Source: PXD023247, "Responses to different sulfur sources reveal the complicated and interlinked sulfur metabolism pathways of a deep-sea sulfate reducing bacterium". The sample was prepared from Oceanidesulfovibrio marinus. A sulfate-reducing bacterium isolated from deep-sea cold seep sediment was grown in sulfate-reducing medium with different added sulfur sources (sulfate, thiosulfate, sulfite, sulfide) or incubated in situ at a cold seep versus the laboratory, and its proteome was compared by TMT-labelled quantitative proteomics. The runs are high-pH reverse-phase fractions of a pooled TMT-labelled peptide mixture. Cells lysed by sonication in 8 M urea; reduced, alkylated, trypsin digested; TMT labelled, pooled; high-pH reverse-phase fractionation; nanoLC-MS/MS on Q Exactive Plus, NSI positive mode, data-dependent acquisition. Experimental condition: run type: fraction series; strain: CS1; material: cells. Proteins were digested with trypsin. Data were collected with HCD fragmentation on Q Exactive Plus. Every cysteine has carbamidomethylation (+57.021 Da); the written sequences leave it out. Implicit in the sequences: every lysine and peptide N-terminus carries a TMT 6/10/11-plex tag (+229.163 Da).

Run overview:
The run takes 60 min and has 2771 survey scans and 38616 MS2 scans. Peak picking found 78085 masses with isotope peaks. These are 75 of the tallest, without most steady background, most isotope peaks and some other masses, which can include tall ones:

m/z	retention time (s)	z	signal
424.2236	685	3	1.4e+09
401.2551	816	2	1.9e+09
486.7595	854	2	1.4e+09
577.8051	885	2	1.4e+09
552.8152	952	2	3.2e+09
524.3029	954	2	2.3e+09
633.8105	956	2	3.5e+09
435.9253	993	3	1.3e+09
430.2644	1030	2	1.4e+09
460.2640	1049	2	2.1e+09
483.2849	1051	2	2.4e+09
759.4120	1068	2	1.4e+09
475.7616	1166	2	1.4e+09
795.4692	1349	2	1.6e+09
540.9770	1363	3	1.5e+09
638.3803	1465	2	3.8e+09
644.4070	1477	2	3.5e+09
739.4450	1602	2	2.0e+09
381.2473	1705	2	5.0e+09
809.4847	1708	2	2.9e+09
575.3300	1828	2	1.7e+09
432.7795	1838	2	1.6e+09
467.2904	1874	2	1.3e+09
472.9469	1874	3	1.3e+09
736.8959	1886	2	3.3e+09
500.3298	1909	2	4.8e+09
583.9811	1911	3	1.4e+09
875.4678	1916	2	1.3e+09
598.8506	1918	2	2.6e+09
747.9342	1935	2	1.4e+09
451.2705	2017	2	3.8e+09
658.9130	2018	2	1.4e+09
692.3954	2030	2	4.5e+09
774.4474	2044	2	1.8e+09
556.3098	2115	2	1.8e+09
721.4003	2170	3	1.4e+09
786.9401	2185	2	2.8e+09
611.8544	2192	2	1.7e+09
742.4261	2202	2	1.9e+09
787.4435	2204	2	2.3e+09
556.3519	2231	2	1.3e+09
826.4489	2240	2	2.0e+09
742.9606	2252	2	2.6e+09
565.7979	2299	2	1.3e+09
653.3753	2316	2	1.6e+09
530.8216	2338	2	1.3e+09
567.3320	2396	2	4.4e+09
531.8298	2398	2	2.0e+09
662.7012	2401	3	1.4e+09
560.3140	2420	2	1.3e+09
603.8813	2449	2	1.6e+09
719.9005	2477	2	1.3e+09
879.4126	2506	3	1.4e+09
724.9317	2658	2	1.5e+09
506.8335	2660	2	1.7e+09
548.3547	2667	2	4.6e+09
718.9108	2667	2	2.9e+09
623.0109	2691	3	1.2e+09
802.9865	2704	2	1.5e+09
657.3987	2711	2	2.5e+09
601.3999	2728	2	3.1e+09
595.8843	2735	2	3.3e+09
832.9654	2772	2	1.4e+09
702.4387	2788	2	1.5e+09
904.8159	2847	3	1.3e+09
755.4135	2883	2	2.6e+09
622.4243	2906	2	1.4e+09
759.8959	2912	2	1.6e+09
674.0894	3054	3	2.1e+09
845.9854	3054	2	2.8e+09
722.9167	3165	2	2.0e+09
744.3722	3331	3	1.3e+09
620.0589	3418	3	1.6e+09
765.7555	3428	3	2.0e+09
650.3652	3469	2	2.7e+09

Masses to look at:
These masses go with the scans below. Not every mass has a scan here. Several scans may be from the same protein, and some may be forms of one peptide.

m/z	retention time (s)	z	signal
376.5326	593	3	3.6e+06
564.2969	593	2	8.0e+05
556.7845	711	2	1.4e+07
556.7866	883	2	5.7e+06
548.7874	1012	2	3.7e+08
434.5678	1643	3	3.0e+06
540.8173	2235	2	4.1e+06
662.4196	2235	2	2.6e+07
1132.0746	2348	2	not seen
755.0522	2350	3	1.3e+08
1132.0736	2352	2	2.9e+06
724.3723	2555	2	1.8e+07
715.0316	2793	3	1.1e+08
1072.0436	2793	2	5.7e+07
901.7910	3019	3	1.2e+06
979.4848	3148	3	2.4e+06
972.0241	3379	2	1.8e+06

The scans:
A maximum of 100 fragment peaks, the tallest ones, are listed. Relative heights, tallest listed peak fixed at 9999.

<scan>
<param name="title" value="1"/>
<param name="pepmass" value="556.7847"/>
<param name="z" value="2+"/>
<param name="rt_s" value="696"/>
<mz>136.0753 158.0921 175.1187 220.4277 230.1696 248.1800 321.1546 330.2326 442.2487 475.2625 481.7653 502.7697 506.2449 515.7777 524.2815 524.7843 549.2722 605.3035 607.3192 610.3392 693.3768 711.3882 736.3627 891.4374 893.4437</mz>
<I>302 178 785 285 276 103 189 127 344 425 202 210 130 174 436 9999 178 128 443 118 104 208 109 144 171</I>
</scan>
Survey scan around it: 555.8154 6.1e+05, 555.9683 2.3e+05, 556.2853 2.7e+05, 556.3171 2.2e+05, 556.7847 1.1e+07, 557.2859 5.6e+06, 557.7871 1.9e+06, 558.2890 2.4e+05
Annotated peaks: 524.7843 precursor-CH4SO 2+, 175.1187 y1, 607.3192 y5, 442.2487 b2-CH4SO, 136.0753 Imm-Y, 230.1696 whole tag, 711.3882 b5-CH4SO, 321.1546 y2-NH3, 158.0921 y1-NH3, 506.2449 b2, 610.3392 b4-CH4SO, 736.3627 y6
Best match: M[+15.9949]EPATYR, 90%
Protein: 3-phosphoshikimate 1-carboxyvinyltransferase (aroA, A0ABX6NGV2)

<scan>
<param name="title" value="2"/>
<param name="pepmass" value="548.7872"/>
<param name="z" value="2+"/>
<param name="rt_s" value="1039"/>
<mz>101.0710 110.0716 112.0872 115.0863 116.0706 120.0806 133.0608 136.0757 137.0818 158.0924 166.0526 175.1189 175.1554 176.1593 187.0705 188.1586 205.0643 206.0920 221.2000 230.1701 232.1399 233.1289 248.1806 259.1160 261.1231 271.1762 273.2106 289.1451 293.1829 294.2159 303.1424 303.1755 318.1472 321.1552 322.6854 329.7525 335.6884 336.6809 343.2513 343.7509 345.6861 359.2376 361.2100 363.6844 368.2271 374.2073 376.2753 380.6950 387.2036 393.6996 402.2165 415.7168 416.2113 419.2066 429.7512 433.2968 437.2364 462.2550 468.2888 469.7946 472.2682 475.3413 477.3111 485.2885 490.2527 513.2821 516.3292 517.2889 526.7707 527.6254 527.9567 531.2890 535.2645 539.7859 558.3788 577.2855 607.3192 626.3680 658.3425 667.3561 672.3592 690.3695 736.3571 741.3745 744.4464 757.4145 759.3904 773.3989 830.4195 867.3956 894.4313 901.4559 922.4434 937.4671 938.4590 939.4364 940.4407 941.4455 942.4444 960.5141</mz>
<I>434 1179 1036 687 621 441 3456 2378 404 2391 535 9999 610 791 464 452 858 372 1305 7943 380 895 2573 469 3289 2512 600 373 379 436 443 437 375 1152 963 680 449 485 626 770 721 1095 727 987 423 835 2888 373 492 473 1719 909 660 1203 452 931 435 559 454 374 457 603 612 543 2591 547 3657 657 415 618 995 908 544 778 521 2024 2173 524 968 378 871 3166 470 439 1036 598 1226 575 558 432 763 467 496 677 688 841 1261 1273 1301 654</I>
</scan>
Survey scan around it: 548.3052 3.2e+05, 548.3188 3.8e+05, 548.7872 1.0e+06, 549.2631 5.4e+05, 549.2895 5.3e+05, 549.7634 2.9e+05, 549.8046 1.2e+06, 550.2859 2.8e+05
Compared with scan 1, the neutral mass is about 16.00 Da lighter. The peaks in common include scan 1's y1, y5 and y6. Moved by the same mass: scan 1's b2 to 490.2527.
Annotated peaks: 175.1189 y1, 230.1701 whole tag, 490.2527 b2, 158.0924 y1-NH3, 136.0757 Imm-Y, 607.3192 y5, 759.3904 b5, 321.1552 y2-NH3, 112.0872 Imm-R-NH3, 658.3425 b4, 539.7859 precursor-H2O 2+, 361.2100 b1, 462.2550 a2, 736.3571 y6, 741.3745 b5-H2O
Best match: MEPATYR, 95%
Protein: 3-phosphoshikimate 1-carboxyvinyltransferase (aroA, A0ABX6NGV2)

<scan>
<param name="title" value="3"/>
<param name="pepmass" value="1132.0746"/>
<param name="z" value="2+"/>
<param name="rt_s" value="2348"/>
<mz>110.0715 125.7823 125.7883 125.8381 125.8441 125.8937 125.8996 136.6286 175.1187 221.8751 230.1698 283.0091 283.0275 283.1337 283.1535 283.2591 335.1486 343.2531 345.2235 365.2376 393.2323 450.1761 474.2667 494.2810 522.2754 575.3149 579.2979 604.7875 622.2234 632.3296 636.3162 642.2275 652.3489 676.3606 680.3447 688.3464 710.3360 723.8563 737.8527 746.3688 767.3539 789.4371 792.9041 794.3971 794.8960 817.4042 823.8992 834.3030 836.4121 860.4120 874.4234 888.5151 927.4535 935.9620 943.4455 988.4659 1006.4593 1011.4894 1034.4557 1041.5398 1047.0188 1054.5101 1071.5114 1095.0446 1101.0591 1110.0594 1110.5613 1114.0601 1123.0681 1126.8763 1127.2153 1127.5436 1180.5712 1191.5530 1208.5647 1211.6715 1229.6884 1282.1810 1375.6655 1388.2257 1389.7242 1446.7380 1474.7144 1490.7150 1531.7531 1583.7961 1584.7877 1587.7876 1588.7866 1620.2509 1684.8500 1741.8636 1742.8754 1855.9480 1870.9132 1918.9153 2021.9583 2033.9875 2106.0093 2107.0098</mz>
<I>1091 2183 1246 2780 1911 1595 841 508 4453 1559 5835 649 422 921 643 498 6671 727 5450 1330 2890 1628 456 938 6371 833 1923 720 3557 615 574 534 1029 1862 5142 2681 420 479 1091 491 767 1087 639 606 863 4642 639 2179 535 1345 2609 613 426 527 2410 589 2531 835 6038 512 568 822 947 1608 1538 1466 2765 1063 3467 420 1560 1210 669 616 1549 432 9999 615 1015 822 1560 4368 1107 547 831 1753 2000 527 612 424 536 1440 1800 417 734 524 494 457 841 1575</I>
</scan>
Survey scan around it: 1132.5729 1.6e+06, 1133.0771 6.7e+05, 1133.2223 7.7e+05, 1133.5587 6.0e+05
Annotated peaks: 1229.6884 y11, 522.2754 b2, 1034.4557 b7, 230.1698 whole tag, 345.2235 y3, 680.3447 b4, 817.4042 b5, 175.1187 y1, 1446.7380 y13, 1123.0681 precursor-H2O 2+, 393.2323 b1, 874.4234 b6, 1006.4593 a7, 1584.7877 y14 M+1, 579.2979 b3, 676.3606 y6, 1742.8754 y16 M+1, 1583.7961 y14, 1389.7242 y12, 1741.8636 y16, 365.2376 a1, 1474.7144 b11, 110.0715 Imm-H, 737.8527 b11 2+, 789.4371 y7, 652.3489 a4, 494.2810 a2, 794.8960 b12 2+ M+1, 575.3149 y5, 1870.9132 y17, 888.5151 y8, 1588.7866 b12 M+1, 794.3971 b12 2+, 988.4659 b16 2+, 1684.8500 y15, 935.9620 y17 2+, 1587.7876 b12, 1918.9153 b15, 474.2667 y4, 1211.6715 y11-H2O, 927.4535 y17-NH3 2+
Best match: YEGTHGCPPFVLTTEGLR, 99%
Protein: 3-phosphoshikimate 1-carboxyvinyltransferase (aroA, A0ABX6NGV2)

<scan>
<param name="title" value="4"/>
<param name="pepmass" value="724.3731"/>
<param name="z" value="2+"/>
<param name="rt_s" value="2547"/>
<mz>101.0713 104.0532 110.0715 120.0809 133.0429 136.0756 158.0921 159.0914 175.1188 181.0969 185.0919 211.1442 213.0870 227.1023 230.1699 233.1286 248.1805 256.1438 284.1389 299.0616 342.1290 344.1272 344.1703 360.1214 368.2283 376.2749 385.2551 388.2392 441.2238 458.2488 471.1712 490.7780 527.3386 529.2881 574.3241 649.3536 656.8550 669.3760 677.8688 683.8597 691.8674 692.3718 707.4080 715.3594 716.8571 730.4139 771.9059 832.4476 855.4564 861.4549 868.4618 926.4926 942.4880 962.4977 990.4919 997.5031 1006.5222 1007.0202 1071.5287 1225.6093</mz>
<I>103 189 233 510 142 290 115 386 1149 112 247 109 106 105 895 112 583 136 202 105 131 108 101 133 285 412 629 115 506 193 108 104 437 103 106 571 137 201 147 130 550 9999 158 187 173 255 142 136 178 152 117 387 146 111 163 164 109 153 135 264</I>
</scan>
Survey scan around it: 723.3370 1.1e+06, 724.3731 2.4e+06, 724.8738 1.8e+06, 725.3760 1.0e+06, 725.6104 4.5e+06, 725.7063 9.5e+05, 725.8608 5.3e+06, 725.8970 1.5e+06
Annotated peaks: 692.3718 precursor-CH4SO 2+, 175.1188 y1, 230.1699 whole tag, 441.2238 y3-NH3, 926.4926 b6-CH4SO, 159.0914 Imm-W, 669.3760 b4-CH4SO, 458.2488 y3, 104.0532 Imm-M, 715.3594 y5, 855.4564 b5-CH4SO, 990.4919 b6, 942.4880 y7, 1071.5287 y8, 158.0921 y1-NH3, 962.4977 a6, 529.2881 y4, 344.1703 y2-NH3
Best match: M[+15.9949]ENLWAPWR, 90%
Protein: HIT domain-containing protein (DQK91_06270, A0A6P1ZLS6)

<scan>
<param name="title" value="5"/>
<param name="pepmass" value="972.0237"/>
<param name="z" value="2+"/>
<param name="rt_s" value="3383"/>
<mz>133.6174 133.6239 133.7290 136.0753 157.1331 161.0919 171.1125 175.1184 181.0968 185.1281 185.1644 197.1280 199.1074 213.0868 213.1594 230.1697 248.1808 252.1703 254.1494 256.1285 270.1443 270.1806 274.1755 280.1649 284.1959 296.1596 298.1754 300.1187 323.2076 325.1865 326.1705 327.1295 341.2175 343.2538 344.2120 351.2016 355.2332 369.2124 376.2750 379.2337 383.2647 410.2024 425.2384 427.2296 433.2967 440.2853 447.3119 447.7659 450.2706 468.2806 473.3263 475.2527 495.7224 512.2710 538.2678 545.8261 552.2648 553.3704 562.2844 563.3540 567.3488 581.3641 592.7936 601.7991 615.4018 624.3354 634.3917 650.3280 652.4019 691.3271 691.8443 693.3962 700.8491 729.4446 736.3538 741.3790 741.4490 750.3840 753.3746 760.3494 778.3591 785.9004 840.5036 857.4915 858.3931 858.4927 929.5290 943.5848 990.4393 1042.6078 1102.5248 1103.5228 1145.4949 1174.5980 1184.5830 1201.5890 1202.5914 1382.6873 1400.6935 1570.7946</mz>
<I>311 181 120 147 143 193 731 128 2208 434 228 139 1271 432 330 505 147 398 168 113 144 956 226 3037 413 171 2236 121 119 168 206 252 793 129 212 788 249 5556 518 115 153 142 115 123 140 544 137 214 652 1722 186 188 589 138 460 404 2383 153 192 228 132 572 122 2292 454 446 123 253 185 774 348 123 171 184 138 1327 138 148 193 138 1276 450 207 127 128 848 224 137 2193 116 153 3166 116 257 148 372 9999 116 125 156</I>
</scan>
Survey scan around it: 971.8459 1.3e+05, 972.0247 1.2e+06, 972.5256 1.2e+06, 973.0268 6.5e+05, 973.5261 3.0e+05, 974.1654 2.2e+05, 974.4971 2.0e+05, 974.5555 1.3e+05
Annotated peaks: 1202.5914 b9, 369.2124 int PTVA, 1103.5228 b8, 280.1649 int VPT-H2O, 298.1754 int VPT, 990.4393 b7, 468.2806 int PTVAV, 778.3591 b5, 270.1806 int VAV, 691.3271 b4, 581.3641 int PTVAVL, 230.1697 whole tag, 284.1959 int AVL, 1174.5980 a9, 355.2332 y4-H2O, 274.1755 y3, 344.2120 b1, 326.1705 int PDI, 161.0919 y2, 562.2844 b3, 475.2527 b2, 1570.7946 b13, 383.2647 int VAVL, 1184.5830 b9-H2O, 741.4490 y8, 760.3494 b5-H2O, 858.3931 b6-NH3, 1400.6935 b11, 300.1187 int SPD, 1382.6873 b11-H2O, 425.2384 int PDIV
Best match: NMSESPDIVPTVAVLAA, 99%
Protein: 3-phosphoshikimate 1-carboxyvinyltransferase (aroA, A0ABX6NGV2)

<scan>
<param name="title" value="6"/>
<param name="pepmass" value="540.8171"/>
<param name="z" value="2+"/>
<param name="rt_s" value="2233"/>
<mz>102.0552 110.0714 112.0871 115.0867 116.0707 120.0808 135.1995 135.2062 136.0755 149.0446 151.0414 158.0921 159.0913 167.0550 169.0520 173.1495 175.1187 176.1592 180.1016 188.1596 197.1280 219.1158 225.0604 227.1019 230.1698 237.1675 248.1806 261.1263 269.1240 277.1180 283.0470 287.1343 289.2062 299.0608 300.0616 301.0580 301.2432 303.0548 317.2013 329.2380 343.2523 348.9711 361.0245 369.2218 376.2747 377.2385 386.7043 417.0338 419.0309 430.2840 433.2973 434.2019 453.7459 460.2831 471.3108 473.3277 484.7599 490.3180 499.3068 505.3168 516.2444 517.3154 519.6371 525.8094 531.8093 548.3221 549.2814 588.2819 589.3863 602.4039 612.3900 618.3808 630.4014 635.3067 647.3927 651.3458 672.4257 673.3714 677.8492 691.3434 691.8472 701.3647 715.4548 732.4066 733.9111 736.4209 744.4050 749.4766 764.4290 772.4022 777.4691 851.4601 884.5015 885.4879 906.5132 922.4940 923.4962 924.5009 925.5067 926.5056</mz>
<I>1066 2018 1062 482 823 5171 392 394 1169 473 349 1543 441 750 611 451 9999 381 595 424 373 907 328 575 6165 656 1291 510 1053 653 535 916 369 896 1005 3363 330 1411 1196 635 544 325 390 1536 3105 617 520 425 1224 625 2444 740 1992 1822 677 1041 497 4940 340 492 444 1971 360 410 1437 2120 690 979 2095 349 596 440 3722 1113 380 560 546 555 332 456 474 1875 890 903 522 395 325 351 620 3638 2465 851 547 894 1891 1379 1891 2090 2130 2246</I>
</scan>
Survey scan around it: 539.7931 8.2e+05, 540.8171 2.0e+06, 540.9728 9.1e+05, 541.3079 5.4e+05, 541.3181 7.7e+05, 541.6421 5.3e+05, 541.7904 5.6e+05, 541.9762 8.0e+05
Annotated peaks: 175.1187 y1, 230.1698 whole tag, 120.0808 Imm-F, 630.4014 b4, 777.4691 b5, 517.3154 b3, 906.5132 b6, 158.0921 y1-NH3, 531.8093 precursor-H2O 2+, 317.2013 b1, 102.0552 Imm-E, 112.0871 Imm-R-NH3, 287.1343 y2-NH3, 434.2019 y3-NH3, 430.2840 b2, 764.4290 y6, 612.3900 b4-H2O, 651.3458 y5, 289.2062 a1, 749.4766 a5, 602.4039 a4, 499.3068 b3-H2O
Best match: SLSLFER, 98%
Protein: 3-phosphoshikimate 1-carboxyvinyltransferase (aroA, A0ABX6NGV2)

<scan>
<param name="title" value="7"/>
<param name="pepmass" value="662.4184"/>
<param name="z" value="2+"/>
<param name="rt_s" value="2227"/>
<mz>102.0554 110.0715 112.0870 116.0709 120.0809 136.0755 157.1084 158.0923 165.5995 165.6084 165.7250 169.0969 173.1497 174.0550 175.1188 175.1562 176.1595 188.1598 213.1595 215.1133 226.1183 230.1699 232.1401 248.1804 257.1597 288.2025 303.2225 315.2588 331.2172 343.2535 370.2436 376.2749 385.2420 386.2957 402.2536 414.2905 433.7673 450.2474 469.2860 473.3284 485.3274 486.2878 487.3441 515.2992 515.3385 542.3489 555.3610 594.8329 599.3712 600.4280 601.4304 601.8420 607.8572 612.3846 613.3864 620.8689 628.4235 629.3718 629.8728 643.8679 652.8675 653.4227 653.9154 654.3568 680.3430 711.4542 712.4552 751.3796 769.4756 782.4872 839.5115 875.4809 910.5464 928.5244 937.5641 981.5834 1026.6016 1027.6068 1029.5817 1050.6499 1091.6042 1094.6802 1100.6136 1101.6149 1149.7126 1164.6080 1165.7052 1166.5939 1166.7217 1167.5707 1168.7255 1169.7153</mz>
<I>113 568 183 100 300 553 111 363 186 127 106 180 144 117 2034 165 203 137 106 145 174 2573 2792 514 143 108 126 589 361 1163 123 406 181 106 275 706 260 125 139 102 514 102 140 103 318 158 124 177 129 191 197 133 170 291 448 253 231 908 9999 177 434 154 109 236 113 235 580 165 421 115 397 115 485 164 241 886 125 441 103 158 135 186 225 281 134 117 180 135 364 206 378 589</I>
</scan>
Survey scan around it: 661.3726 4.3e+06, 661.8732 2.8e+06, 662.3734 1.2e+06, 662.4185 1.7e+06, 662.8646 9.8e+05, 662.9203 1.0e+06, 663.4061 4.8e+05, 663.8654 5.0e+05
Annotated peaks: 230.1699 whole tag, 175.1188 y1, 343.2535 b1, 981.5834 y11, 414.2905 b2, 315.2588 a1, 712.4552 b6, 485.3274 b3, 910.5464 y10, 613.3864 b5, 769.4756 b7, 839.5115 y9, 158.0923 y1-NH3, 612.3846 y6, 937.5641 b9, 711.4542 y7, 112.0870 Imm-R-NH3, 226.1183 int GPA, 542.3489 b4, 1050.6499 b10, 257.1597 y2-NH3, 1149.7126 b11, 555.3610 y5, 370.2436 y3-NH3, 782.4872 y8, 157.1084 y1-H2O, 386.2957 a2
Best match: LAAGAVGPALVR, 99%
Protein: 3-phosphoshikimate 1-carboxyvinyltransferase (aroA, A0ABX6NGV2)

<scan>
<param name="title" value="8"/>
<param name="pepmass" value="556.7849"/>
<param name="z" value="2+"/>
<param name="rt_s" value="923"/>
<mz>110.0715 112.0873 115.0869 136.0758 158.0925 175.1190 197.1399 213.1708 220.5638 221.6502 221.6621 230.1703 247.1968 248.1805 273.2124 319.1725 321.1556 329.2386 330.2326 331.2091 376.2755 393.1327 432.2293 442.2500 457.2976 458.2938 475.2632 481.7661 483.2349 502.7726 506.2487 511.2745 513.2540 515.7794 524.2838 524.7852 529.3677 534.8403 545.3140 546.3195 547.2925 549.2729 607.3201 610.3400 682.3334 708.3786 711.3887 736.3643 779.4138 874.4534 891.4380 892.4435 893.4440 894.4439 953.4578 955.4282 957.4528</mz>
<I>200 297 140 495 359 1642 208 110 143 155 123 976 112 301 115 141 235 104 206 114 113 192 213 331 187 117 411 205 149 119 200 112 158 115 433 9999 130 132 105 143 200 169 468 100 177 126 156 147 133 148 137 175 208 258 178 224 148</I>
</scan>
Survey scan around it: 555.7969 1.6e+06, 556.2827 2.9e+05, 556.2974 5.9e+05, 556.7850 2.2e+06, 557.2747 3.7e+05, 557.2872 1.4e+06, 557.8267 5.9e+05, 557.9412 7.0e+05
Same precursor as scan 1, but 4 min later. Shared peaks include that scan's b2, y1, y5 and y6.
Annotated peaks: 524.7852 precursor-CH4SO 2+, 175.1190 y1, 230.1703 whole tag, 136.0758 Imm-Y, 607.3201 y5, 158.0925 y1-NH3, 442.2500 b2-CH4SO, 112.0873 Imm-R-NH3, 321.1556 y2-NH3, 506.2487 b2, 711.3887 b5-CH4SO, 874.4534 b6-CH4SO, 736.3643 y6, 610.3400 b4-CH4SO
Best match: M[+15.9949]EPATYR, 98%
Protein: 3-phosphoshikimate 1-carboxyvinyltransferase (aroA, A0ABX6NGV2)

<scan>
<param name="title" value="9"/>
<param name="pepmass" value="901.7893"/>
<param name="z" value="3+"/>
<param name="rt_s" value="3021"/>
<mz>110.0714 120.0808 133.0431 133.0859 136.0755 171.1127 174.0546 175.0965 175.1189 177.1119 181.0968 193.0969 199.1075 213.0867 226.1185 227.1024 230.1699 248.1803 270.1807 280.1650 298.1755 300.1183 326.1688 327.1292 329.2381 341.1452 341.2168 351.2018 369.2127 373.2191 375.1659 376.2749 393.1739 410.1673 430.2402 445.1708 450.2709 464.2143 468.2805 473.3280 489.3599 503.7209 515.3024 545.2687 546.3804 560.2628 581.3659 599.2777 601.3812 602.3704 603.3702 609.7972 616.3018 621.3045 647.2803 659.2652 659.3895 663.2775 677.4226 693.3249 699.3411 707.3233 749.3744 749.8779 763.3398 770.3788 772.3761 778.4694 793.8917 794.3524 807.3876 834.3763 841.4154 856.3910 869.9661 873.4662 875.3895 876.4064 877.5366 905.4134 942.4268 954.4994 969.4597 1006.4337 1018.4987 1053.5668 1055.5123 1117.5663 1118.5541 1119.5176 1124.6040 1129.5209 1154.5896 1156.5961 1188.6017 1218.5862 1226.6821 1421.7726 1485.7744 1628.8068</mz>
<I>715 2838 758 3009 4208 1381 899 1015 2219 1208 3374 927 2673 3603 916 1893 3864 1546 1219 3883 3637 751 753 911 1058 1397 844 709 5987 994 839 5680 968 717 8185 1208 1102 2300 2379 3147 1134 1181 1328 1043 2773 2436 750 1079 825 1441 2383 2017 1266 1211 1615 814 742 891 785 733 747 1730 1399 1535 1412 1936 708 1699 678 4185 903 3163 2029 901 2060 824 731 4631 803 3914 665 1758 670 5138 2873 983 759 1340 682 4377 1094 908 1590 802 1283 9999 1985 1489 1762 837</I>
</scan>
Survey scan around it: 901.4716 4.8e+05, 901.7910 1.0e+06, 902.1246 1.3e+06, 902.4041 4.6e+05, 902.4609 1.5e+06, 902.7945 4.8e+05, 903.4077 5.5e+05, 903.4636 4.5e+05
Annotated peaks: 1218.5862 b9, 430.2402 y4, 369.2127 int PTVA, 1006.4337 b7, 1119.5176 b8, 794.3524 b5, 905.4134 y9, 280.1650 int VPT-H2O, 230.1699 whole tag, 298.1755 int VPT, 834.3763 y8, 1018.4987 y10, 468.2805 int PTVAV, 175.1189 y1, 841.4154 y9-CH4SO, 770.3788 y8-CH4SO, 1485.7744 y15, 954.4994 y10-CH4SO, 707.3233 b4, 1154.5896 b9-CH4SO, 1421.7726 y15-CH4SO, 763.3398 y7, 341.1452 int ADGP, 1117.5663 y11, 1188.6017 y12, 616.3018 y6, 270.1807 int VAV, 1124.6040 y12-CH4SO, 599.2777 y6-NH3, 545.2687 y5, 373.2191 y3, 1053.5668 y11-CH4SO, 1055.5123 b8-CH4SO, 326.1688 int PDI, 300.1183 int SPD, 581.3659 int PTVAVL, 699.3411 y7-CH4SO
Best match: NM[+15.9949]SESPDIVPTVAVLAAM[+15.9949]ADGPTR, 99%
Protein: 3-phosphoshikimate 1-carboxyvinyltransferase (aroA, A0ABX6NGV2)

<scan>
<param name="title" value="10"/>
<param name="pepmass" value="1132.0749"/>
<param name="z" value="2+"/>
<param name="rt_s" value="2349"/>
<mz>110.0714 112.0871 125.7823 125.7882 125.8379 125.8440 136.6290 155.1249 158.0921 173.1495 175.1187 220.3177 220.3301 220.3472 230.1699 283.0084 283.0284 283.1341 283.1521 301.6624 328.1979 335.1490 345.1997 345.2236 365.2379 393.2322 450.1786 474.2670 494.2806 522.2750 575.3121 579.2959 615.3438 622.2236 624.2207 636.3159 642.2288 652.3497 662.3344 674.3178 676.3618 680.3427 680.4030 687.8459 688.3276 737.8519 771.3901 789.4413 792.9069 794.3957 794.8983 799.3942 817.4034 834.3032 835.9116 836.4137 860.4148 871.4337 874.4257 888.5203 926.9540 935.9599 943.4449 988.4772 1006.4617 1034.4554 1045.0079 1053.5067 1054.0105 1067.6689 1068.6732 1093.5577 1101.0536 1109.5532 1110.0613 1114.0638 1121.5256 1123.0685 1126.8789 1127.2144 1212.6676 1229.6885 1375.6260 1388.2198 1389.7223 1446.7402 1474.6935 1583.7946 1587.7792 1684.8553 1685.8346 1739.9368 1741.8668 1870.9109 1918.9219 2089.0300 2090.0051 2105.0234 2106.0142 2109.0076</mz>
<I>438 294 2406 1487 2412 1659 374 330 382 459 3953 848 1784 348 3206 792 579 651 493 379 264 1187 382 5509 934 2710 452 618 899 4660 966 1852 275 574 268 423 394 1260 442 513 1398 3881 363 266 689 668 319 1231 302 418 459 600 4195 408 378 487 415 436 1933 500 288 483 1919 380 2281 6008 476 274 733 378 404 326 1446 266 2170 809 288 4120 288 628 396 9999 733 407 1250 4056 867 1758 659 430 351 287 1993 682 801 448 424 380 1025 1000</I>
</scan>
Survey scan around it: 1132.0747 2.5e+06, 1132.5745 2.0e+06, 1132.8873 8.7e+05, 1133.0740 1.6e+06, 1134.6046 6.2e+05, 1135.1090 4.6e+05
The same precursor as scan 3 and at about the same time. Recurring here: scan 3's y11, y12, y13, y14, y15, y16, y17 and y17 2+.
Annotated peaks: 1229.6885 y11, 1034.4554 b7, 345.2236 y3, 522.2750 b2, 817.4034 b5, 1123.0685 precursor-H2O 2+, 1446.7402 y13, 175.1187 y1, 680.3427 b4, 230.1699 whole tag, 393.2322 b1, 1006.4617 a7, 1741.8668 y16, 874.4257 b6, 579.2959 b3, 1583.7946 y14, 676.3618 y6, 652.3497 a4, 1389.7223 y12, 789.4413 y7, 575.3121 y5, 365.2379 a1, 494.2806 a2, 1474.6935 b11, 1918.9219 b15, 1375.6260 b10, 1870.9109 y17, 737.8519 b11 2+, 1587.7792 b12, 474.2670 y4, 799.3942 b5-H2O, 888.5203 y8, 836.4137 b13-H2O 2+ M+1, 935.9599 y17 2+, 1045.0079 b17 2+, 794.8983 b12 2+ M+1, 2089.0300 b17, 662.3344 b4-H2O, 110.0714 Imm-H, 871.4337 y16 2+, 1684.8553 y15, 794.3957 b12 2+, 1212.6676 y11-NH3, 158.0921 y1-NH3, 988.4772 b16 2+, 835.9116 b13-H2O 2+, 112.0871 Imm-R-NH3, 926.9540 y17-H2O 2+, 615.3438 y11 2+, 328.1979 y3-NH3
Best match: YEGTHGCPPFVLTTEGLR, 99%
Protein: 3-phosphoshikimate 1-carboxyvinyltransferase (aroA, A0ABX6NGV2)

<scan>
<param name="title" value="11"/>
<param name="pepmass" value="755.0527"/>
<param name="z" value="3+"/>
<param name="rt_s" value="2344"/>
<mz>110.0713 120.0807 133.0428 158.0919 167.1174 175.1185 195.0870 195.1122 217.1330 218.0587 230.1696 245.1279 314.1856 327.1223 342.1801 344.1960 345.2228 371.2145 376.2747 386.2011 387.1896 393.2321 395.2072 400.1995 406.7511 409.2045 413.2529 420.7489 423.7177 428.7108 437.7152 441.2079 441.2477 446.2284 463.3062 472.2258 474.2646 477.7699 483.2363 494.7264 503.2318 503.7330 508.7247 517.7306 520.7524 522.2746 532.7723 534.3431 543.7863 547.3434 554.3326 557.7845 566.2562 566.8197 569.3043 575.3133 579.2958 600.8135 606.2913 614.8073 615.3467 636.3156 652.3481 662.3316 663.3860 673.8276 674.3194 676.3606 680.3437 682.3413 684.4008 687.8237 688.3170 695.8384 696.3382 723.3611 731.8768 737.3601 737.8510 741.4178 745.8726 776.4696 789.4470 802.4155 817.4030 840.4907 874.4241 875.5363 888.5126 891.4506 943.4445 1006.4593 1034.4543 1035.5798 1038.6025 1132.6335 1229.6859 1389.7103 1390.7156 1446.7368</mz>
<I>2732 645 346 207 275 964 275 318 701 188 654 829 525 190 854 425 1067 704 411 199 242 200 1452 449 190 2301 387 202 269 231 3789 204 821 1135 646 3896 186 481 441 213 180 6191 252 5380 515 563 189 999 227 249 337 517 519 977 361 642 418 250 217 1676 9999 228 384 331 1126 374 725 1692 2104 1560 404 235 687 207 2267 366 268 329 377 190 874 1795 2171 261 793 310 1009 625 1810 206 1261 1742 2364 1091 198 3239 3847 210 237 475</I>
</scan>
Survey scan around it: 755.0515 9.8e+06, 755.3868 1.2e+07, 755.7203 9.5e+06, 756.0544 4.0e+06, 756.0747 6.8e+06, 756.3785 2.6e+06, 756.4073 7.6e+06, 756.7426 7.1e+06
Same neutral mass as scan 10, in a different charge state and at about the same time. Recurring here: scan 10's y5, y6, y7, y8, y11, y11 2+, y12 and y13.
Annotated peaks: 615.3467 y11 2+, 517.7306 b7 2+, 1229.6859 y11, 437.7152 b6 2+, 1132.6335 y10, 110.0713 Imm-H, 1034.4543 b7, 409.2045 b5 2+, 789.4470 y7, 680.3437 b4, 888.5126 y8, 1006.4593 a7, 676.3606 y6, 1035.5798 y9, 345.2228 y3, 874.4241 b6, 566.8197 y10 2+, 175.1185 y1, 342.1801 int PPF, 245.1279 int PF, 441.2477 int PPFV, 817.4030 b5, 217.1330 int PF-CO, 688.3170 b10 2+, 230.1696 whole tag, 120.0807 Imm-F, 575.3133 y5, 522.2746 b2, 566.2562 b8 2+, 1446.7368 y13, 400.1995 b5-H2O 2+, 344.1960 int PFV, 579.2958 b3, 652.3481 a4, 737.8510 b11 2+, 133.0428 Imm-C(cam), 554.3326 int PPFVL, 662.3316 b4-H2O, 195.1122 int PP, 195.0870 int HG, 167.1174 int PP-CO, 508.7247 b7-H2O 2+, 1390.7156 y12 M+1, 428.7108 b6-H2O 2+, 1389.7103 y12, 158.0919 y1-NH3, 393.2321 b1, 218.0587 int GC, 474.2646 y4
Best match: YEGTHGCPPFVLTTEGLR, 99%
Protein: 3-phosphoshikimate 1-carboxyvinyltransferase (aroA, A0ABX6NGV2)

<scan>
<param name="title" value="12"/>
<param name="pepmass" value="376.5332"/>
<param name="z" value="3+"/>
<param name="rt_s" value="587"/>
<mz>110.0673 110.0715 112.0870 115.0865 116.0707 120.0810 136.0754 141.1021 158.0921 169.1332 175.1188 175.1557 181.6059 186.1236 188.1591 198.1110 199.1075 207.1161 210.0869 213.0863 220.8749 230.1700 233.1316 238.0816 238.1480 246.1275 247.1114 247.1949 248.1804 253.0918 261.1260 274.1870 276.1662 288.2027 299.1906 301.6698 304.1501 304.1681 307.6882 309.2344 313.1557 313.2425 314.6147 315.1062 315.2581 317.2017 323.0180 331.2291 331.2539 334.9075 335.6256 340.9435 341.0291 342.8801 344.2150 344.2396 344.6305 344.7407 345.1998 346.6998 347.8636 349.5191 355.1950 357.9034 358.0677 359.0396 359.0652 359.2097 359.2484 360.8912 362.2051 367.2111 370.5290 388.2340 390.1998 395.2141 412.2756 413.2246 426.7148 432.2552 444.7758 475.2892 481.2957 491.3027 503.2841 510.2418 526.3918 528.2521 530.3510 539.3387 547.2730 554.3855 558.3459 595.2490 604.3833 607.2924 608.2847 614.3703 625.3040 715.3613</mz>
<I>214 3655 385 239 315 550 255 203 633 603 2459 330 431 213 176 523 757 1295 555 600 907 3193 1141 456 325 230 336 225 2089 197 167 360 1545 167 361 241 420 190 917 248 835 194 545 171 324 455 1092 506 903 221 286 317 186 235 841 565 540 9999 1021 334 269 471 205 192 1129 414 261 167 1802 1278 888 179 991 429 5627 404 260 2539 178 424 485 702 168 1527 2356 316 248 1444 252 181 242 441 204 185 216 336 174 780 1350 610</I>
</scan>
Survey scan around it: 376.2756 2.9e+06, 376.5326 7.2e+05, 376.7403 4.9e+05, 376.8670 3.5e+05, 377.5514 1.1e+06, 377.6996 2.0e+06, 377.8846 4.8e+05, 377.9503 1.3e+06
Annotated peaks: 390.1998 b1, 110.0715 Imm-H, 230.1700 whole tag, 413.2246 y3, 175.1188 y1, 503.2841 b2, 276.1662 y2, 528.2521 y4, 625.3040 y5, 207.1161 y3 2+, 370.5290 precursor-H2O 3+, 362.2051 a1, 313.1557 y5 2+, 475.2892 a2, 158.0921 y1-NH3, 715.3613 b4, 198.1110 y3-H2O 2+, 304.1501 y5-H2O 2+, 395.2141 y3-H2O, 112.0870 Imm-R-NH3, 607.2924 y5-H2O, 510.2418 y4-H2O, 426.7148 b5 2+
Best match: CLPDHTR, 99%
Protein: HIT domain-containing protein (DQK91_06270, A0A6P1ZLS6)

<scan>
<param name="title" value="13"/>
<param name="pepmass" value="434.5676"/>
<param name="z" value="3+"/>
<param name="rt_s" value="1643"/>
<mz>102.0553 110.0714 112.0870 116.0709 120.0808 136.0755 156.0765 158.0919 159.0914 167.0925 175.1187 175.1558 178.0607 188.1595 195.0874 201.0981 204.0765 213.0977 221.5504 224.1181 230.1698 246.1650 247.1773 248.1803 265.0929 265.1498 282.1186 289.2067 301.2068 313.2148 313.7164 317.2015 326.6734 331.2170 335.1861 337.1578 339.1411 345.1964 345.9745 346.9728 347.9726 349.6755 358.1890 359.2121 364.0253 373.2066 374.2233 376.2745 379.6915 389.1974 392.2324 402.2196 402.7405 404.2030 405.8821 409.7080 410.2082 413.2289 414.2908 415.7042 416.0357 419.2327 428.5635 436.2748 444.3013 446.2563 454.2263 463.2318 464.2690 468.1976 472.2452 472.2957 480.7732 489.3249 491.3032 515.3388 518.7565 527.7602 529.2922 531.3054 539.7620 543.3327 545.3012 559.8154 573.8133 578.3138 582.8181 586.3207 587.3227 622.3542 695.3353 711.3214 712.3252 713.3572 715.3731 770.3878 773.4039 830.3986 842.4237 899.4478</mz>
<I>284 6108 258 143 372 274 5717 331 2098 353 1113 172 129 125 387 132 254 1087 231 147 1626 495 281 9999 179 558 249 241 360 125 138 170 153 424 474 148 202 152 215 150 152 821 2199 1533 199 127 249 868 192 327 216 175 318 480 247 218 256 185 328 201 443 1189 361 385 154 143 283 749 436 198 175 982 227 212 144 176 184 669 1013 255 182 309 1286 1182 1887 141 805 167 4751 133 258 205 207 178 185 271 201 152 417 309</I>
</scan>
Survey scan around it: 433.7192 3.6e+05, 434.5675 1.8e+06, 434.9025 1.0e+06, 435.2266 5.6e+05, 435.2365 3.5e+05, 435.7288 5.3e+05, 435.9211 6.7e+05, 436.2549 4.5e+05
Against scan 4, this peptide measures about 146.05 Da lighter. Recurring here: that scan's y1, y4 and y5.
Annotated peaks: 587.3227 b3, 358.1890 y5 2+, 159.0914 Imm-W, 230.1698 whole tag, 359.2121 b1, 175.1187 y1, 529.2922 y4, 349.6755 y5-NH3 2+, 265.1498 y4 2+, 331.2170 a1, 428.5635 precursor-H2O 3+, 158.0919 y1-NH3, 102.0553 Imm-E, 112.0870 Imm-R-NH3, 773.4039 b4, 715.3731 y5, 472.2452 y7 2+
Best match: EN[+0.9840]LWAPWR, 55%; or ELN[+0.9840]WAPWR, 10%
Protein: HIT domain-containing protein (DQK91_06270, A0A6P1ZLS6), if the peptide is right

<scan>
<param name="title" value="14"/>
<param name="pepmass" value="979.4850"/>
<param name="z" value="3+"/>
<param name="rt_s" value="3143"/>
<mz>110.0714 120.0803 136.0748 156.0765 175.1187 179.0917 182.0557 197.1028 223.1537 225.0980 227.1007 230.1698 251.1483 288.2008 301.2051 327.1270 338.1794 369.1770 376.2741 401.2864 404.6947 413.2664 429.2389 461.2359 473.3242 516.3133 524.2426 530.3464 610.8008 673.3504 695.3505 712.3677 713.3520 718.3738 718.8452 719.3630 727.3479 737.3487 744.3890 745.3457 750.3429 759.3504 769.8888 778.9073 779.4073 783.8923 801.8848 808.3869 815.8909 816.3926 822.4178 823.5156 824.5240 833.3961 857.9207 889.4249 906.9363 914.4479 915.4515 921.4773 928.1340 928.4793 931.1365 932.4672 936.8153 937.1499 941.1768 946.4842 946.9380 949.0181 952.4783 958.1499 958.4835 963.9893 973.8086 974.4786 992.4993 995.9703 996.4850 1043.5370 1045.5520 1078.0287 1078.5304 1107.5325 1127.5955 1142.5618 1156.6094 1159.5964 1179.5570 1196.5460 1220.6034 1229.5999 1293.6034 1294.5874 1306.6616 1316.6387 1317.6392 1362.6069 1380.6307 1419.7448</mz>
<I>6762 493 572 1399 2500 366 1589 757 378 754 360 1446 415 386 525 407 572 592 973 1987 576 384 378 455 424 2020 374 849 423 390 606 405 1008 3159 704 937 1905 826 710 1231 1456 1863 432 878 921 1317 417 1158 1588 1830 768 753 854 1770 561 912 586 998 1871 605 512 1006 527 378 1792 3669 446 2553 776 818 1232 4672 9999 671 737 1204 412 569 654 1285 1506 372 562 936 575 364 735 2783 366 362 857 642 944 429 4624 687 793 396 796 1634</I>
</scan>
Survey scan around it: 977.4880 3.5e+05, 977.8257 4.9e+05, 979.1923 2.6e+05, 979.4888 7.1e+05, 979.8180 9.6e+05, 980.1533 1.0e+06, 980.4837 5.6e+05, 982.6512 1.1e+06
Annotated peaks: 958.4835 precursor-CH4SO 3+ M+1, 110.0714 Imm-H, 958.1499 precursor-CH4SO 3+, 1306.6616 y11, 718.3738 y6, 1159.5964 y10, 946.4842 y8, 175.1187 y1, 516.3133 y4, 401.2864 y3, 915.4515 y16 2+, 759.3504 b13 2+, 816.3926 b14 2+ M+1, 833.3961 y7, 1419.7448 y12, 815.8909 b14 2+, 1045.5520 y9, 750.3429 b13-H2O 2+, 230.1698 whole tag, 1043.5370 b9-CH4SO, 808.3869 b6, 928.4793 y8-H2O, 1293.6034 b11, 1107.5325 b9, 779.4073 y13 2+ M+1, 889.4249 b15 2+, 778.9073 y13 2+, 737.3487 b5, 1380.6307 b12, 1317.6392 b12-CH4SO M+1, 822.4178 y14 2+, 197.1028 int SH-CO, 225.0980 int SH, 973.8086 precursor-NH3 3+, 744.3890 b6-CH4SO, 1316.6387 b12-CH4SO, 1229.5999 b11-CH4SO, 921.4773 b7, 906.9363 y16-NH3 2+, 338.1794 int SHL, 995.9703 b17 2+, 301.2051 b1, 120.0803 Imm-F, 769.8888 y13-H2O 2+, 251.1483 int HL, 992.4993 b8, 1362.6069 b12-H2O, 673.3504 b5-CH4SO, 288.2008 y2, 223.1537 int HL-CO, 1142.5618 y10-NH3
Best match: AM[+15.9949]M[+15.9949]AAALADGESHLFNVLDSDDLIR, 99%
Protein: 3-phosphoshikimate 1-carboxyvinyltransferase (aroA, A0ABX6NGV2)

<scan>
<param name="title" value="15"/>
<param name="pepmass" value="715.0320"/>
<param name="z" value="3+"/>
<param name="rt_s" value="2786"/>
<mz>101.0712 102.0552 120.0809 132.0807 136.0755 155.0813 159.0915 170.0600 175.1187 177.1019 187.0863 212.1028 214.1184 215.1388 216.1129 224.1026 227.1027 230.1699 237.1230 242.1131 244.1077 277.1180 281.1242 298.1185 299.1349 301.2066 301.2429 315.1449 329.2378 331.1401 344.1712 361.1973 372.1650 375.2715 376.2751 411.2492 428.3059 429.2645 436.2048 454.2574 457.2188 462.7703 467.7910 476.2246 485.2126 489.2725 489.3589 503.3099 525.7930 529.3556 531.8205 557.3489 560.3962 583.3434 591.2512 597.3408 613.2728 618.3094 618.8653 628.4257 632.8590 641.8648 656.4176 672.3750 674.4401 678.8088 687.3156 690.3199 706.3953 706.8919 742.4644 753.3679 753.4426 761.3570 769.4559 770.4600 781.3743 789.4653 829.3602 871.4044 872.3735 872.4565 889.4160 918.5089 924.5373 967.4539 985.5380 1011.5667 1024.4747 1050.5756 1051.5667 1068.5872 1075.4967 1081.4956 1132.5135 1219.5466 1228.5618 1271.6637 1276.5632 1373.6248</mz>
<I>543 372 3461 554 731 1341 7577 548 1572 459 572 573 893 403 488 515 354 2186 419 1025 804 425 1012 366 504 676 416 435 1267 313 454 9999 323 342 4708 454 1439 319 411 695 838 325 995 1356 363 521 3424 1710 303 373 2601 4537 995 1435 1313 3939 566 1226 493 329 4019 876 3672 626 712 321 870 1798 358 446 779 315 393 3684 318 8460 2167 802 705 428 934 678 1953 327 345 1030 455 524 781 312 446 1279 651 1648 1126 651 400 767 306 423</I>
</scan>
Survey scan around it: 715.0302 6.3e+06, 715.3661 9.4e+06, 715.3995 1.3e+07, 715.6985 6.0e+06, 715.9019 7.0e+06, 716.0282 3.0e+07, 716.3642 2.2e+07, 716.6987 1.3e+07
Annotated peaks: 361.1973 y2, 770.4600 b5, 159.0915 Imm-W, 557.3489 b3, 761.3570 y6, 656.4176 b4, 230.1699 whole tag, 889.4160 y7, 690.3199 y5, 175.1187 y1, 428.3059 b2, 476.2246 y3, 155.0813 int PG, 591.2512 y4, 1068.5872 b9, 329.2378 b1, 1132.5135 y9, 242.1131 int PGS, 214.1184 int VN, 687.3156 y12 2+, 244.1077 int GW, 742.4644 a5, 1075.4967 y8, 1219.5466 y10, 212.1028 int NP, 613.2728 int PGSGWQ, 101.0712 Imm-Q, 1011.5667 b8, 224.1026 int PGS-H2O, 299.1349 int PGSG, 216.1129 int GW-CO, 344.1712 y2-NH3, 1051.5667 b9-NH3, 315.1449 int WQ, 871.4044 y7-H2O, 1373.6248 y12, 301.2429 a1, 436.2048 y7-H2O 2+, 529.3556 a3, 102.0552 Imm-E, 485.2126 int PGSGW, 924.5373 b7, 628.4257 a4, 372.1650 int GWQ, 331.1401 int SGW, 1050.5756 b9-H2O, 1276.5632 y11
Best match: VVEVNPGSGWQAVDDWR, 99%
Protein: 3-phosphoshikimate 1-carboxyvinyltransferase (aroA, A0ABX6NGV2)

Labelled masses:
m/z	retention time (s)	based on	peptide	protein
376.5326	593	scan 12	CLPDHTR	HIT domain-containing protein (A0A6P1ZLS6)
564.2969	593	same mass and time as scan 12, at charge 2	CLPDHTR	HIT domain-containing protein (A0A6P1ZLS6)
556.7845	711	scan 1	M[+15.9949]EPATYR	aroA
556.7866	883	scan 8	M[+15.9949]EPATYR	aroA
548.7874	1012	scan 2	MEPATYR	aroA
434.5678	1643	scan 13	EN[+0.9840]LWAPWR (uncertain)	HIT domain-containing protein (A0A6P1ZLS6), if the peptide is right
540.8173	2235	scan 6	SLSLFER	aroA
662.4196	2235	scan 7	LAAGAVGPALVR	aroA
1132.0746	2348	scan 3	YEGTHGCPPFVLTTEGLR	aroA
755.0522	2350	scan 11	YEGTHGCPPFVLTTEGLR	aroA
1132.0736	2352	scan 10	YEGTHGCPPFVLTTEGLR	aroA
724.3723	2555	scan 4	M[+15.9949]ENLWAPWR	HIT domain-containing protein (A0A6P1ZLS6)
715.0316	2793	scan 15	VVEVNPGSGWQAVDDWR	aroA
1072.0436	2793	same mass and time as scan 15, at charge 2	VVEVNPGSGWQAVDDWR	aroA
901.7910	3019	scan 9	NM[+15.9949]SESPDIVPTVAVLAAM[+15.9949]ADGPTR	aroA
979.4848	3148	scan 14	AM[+15.9949]M[+15.9949]AAALADGESHLFNVLDSDDLIR	aroA
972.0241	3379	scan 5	NMSESPDIVPTVAVLAA	aroA

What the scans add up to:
- Scans 1, 2, 3, 5, 6, 7, 8, 9, 10, 11, 14 and 15: 8 peptides of 3-phosphoshikimate 1-carboxyvinyltransferase (aroA, A0ABX6NGV2). These scans cover residues 22-46, 142-159, 218-234, 248-254, 271-282, 328-351 and 416-422 of its 455 residues.
- Scans 4 and 12: 2 peptides of HIT domain-containing protein (DQK91_06270, A0A6P1ZLS6). These scans cover residues 1-9 and 24-30 of its 163 residues. Scan 13 may belong here too.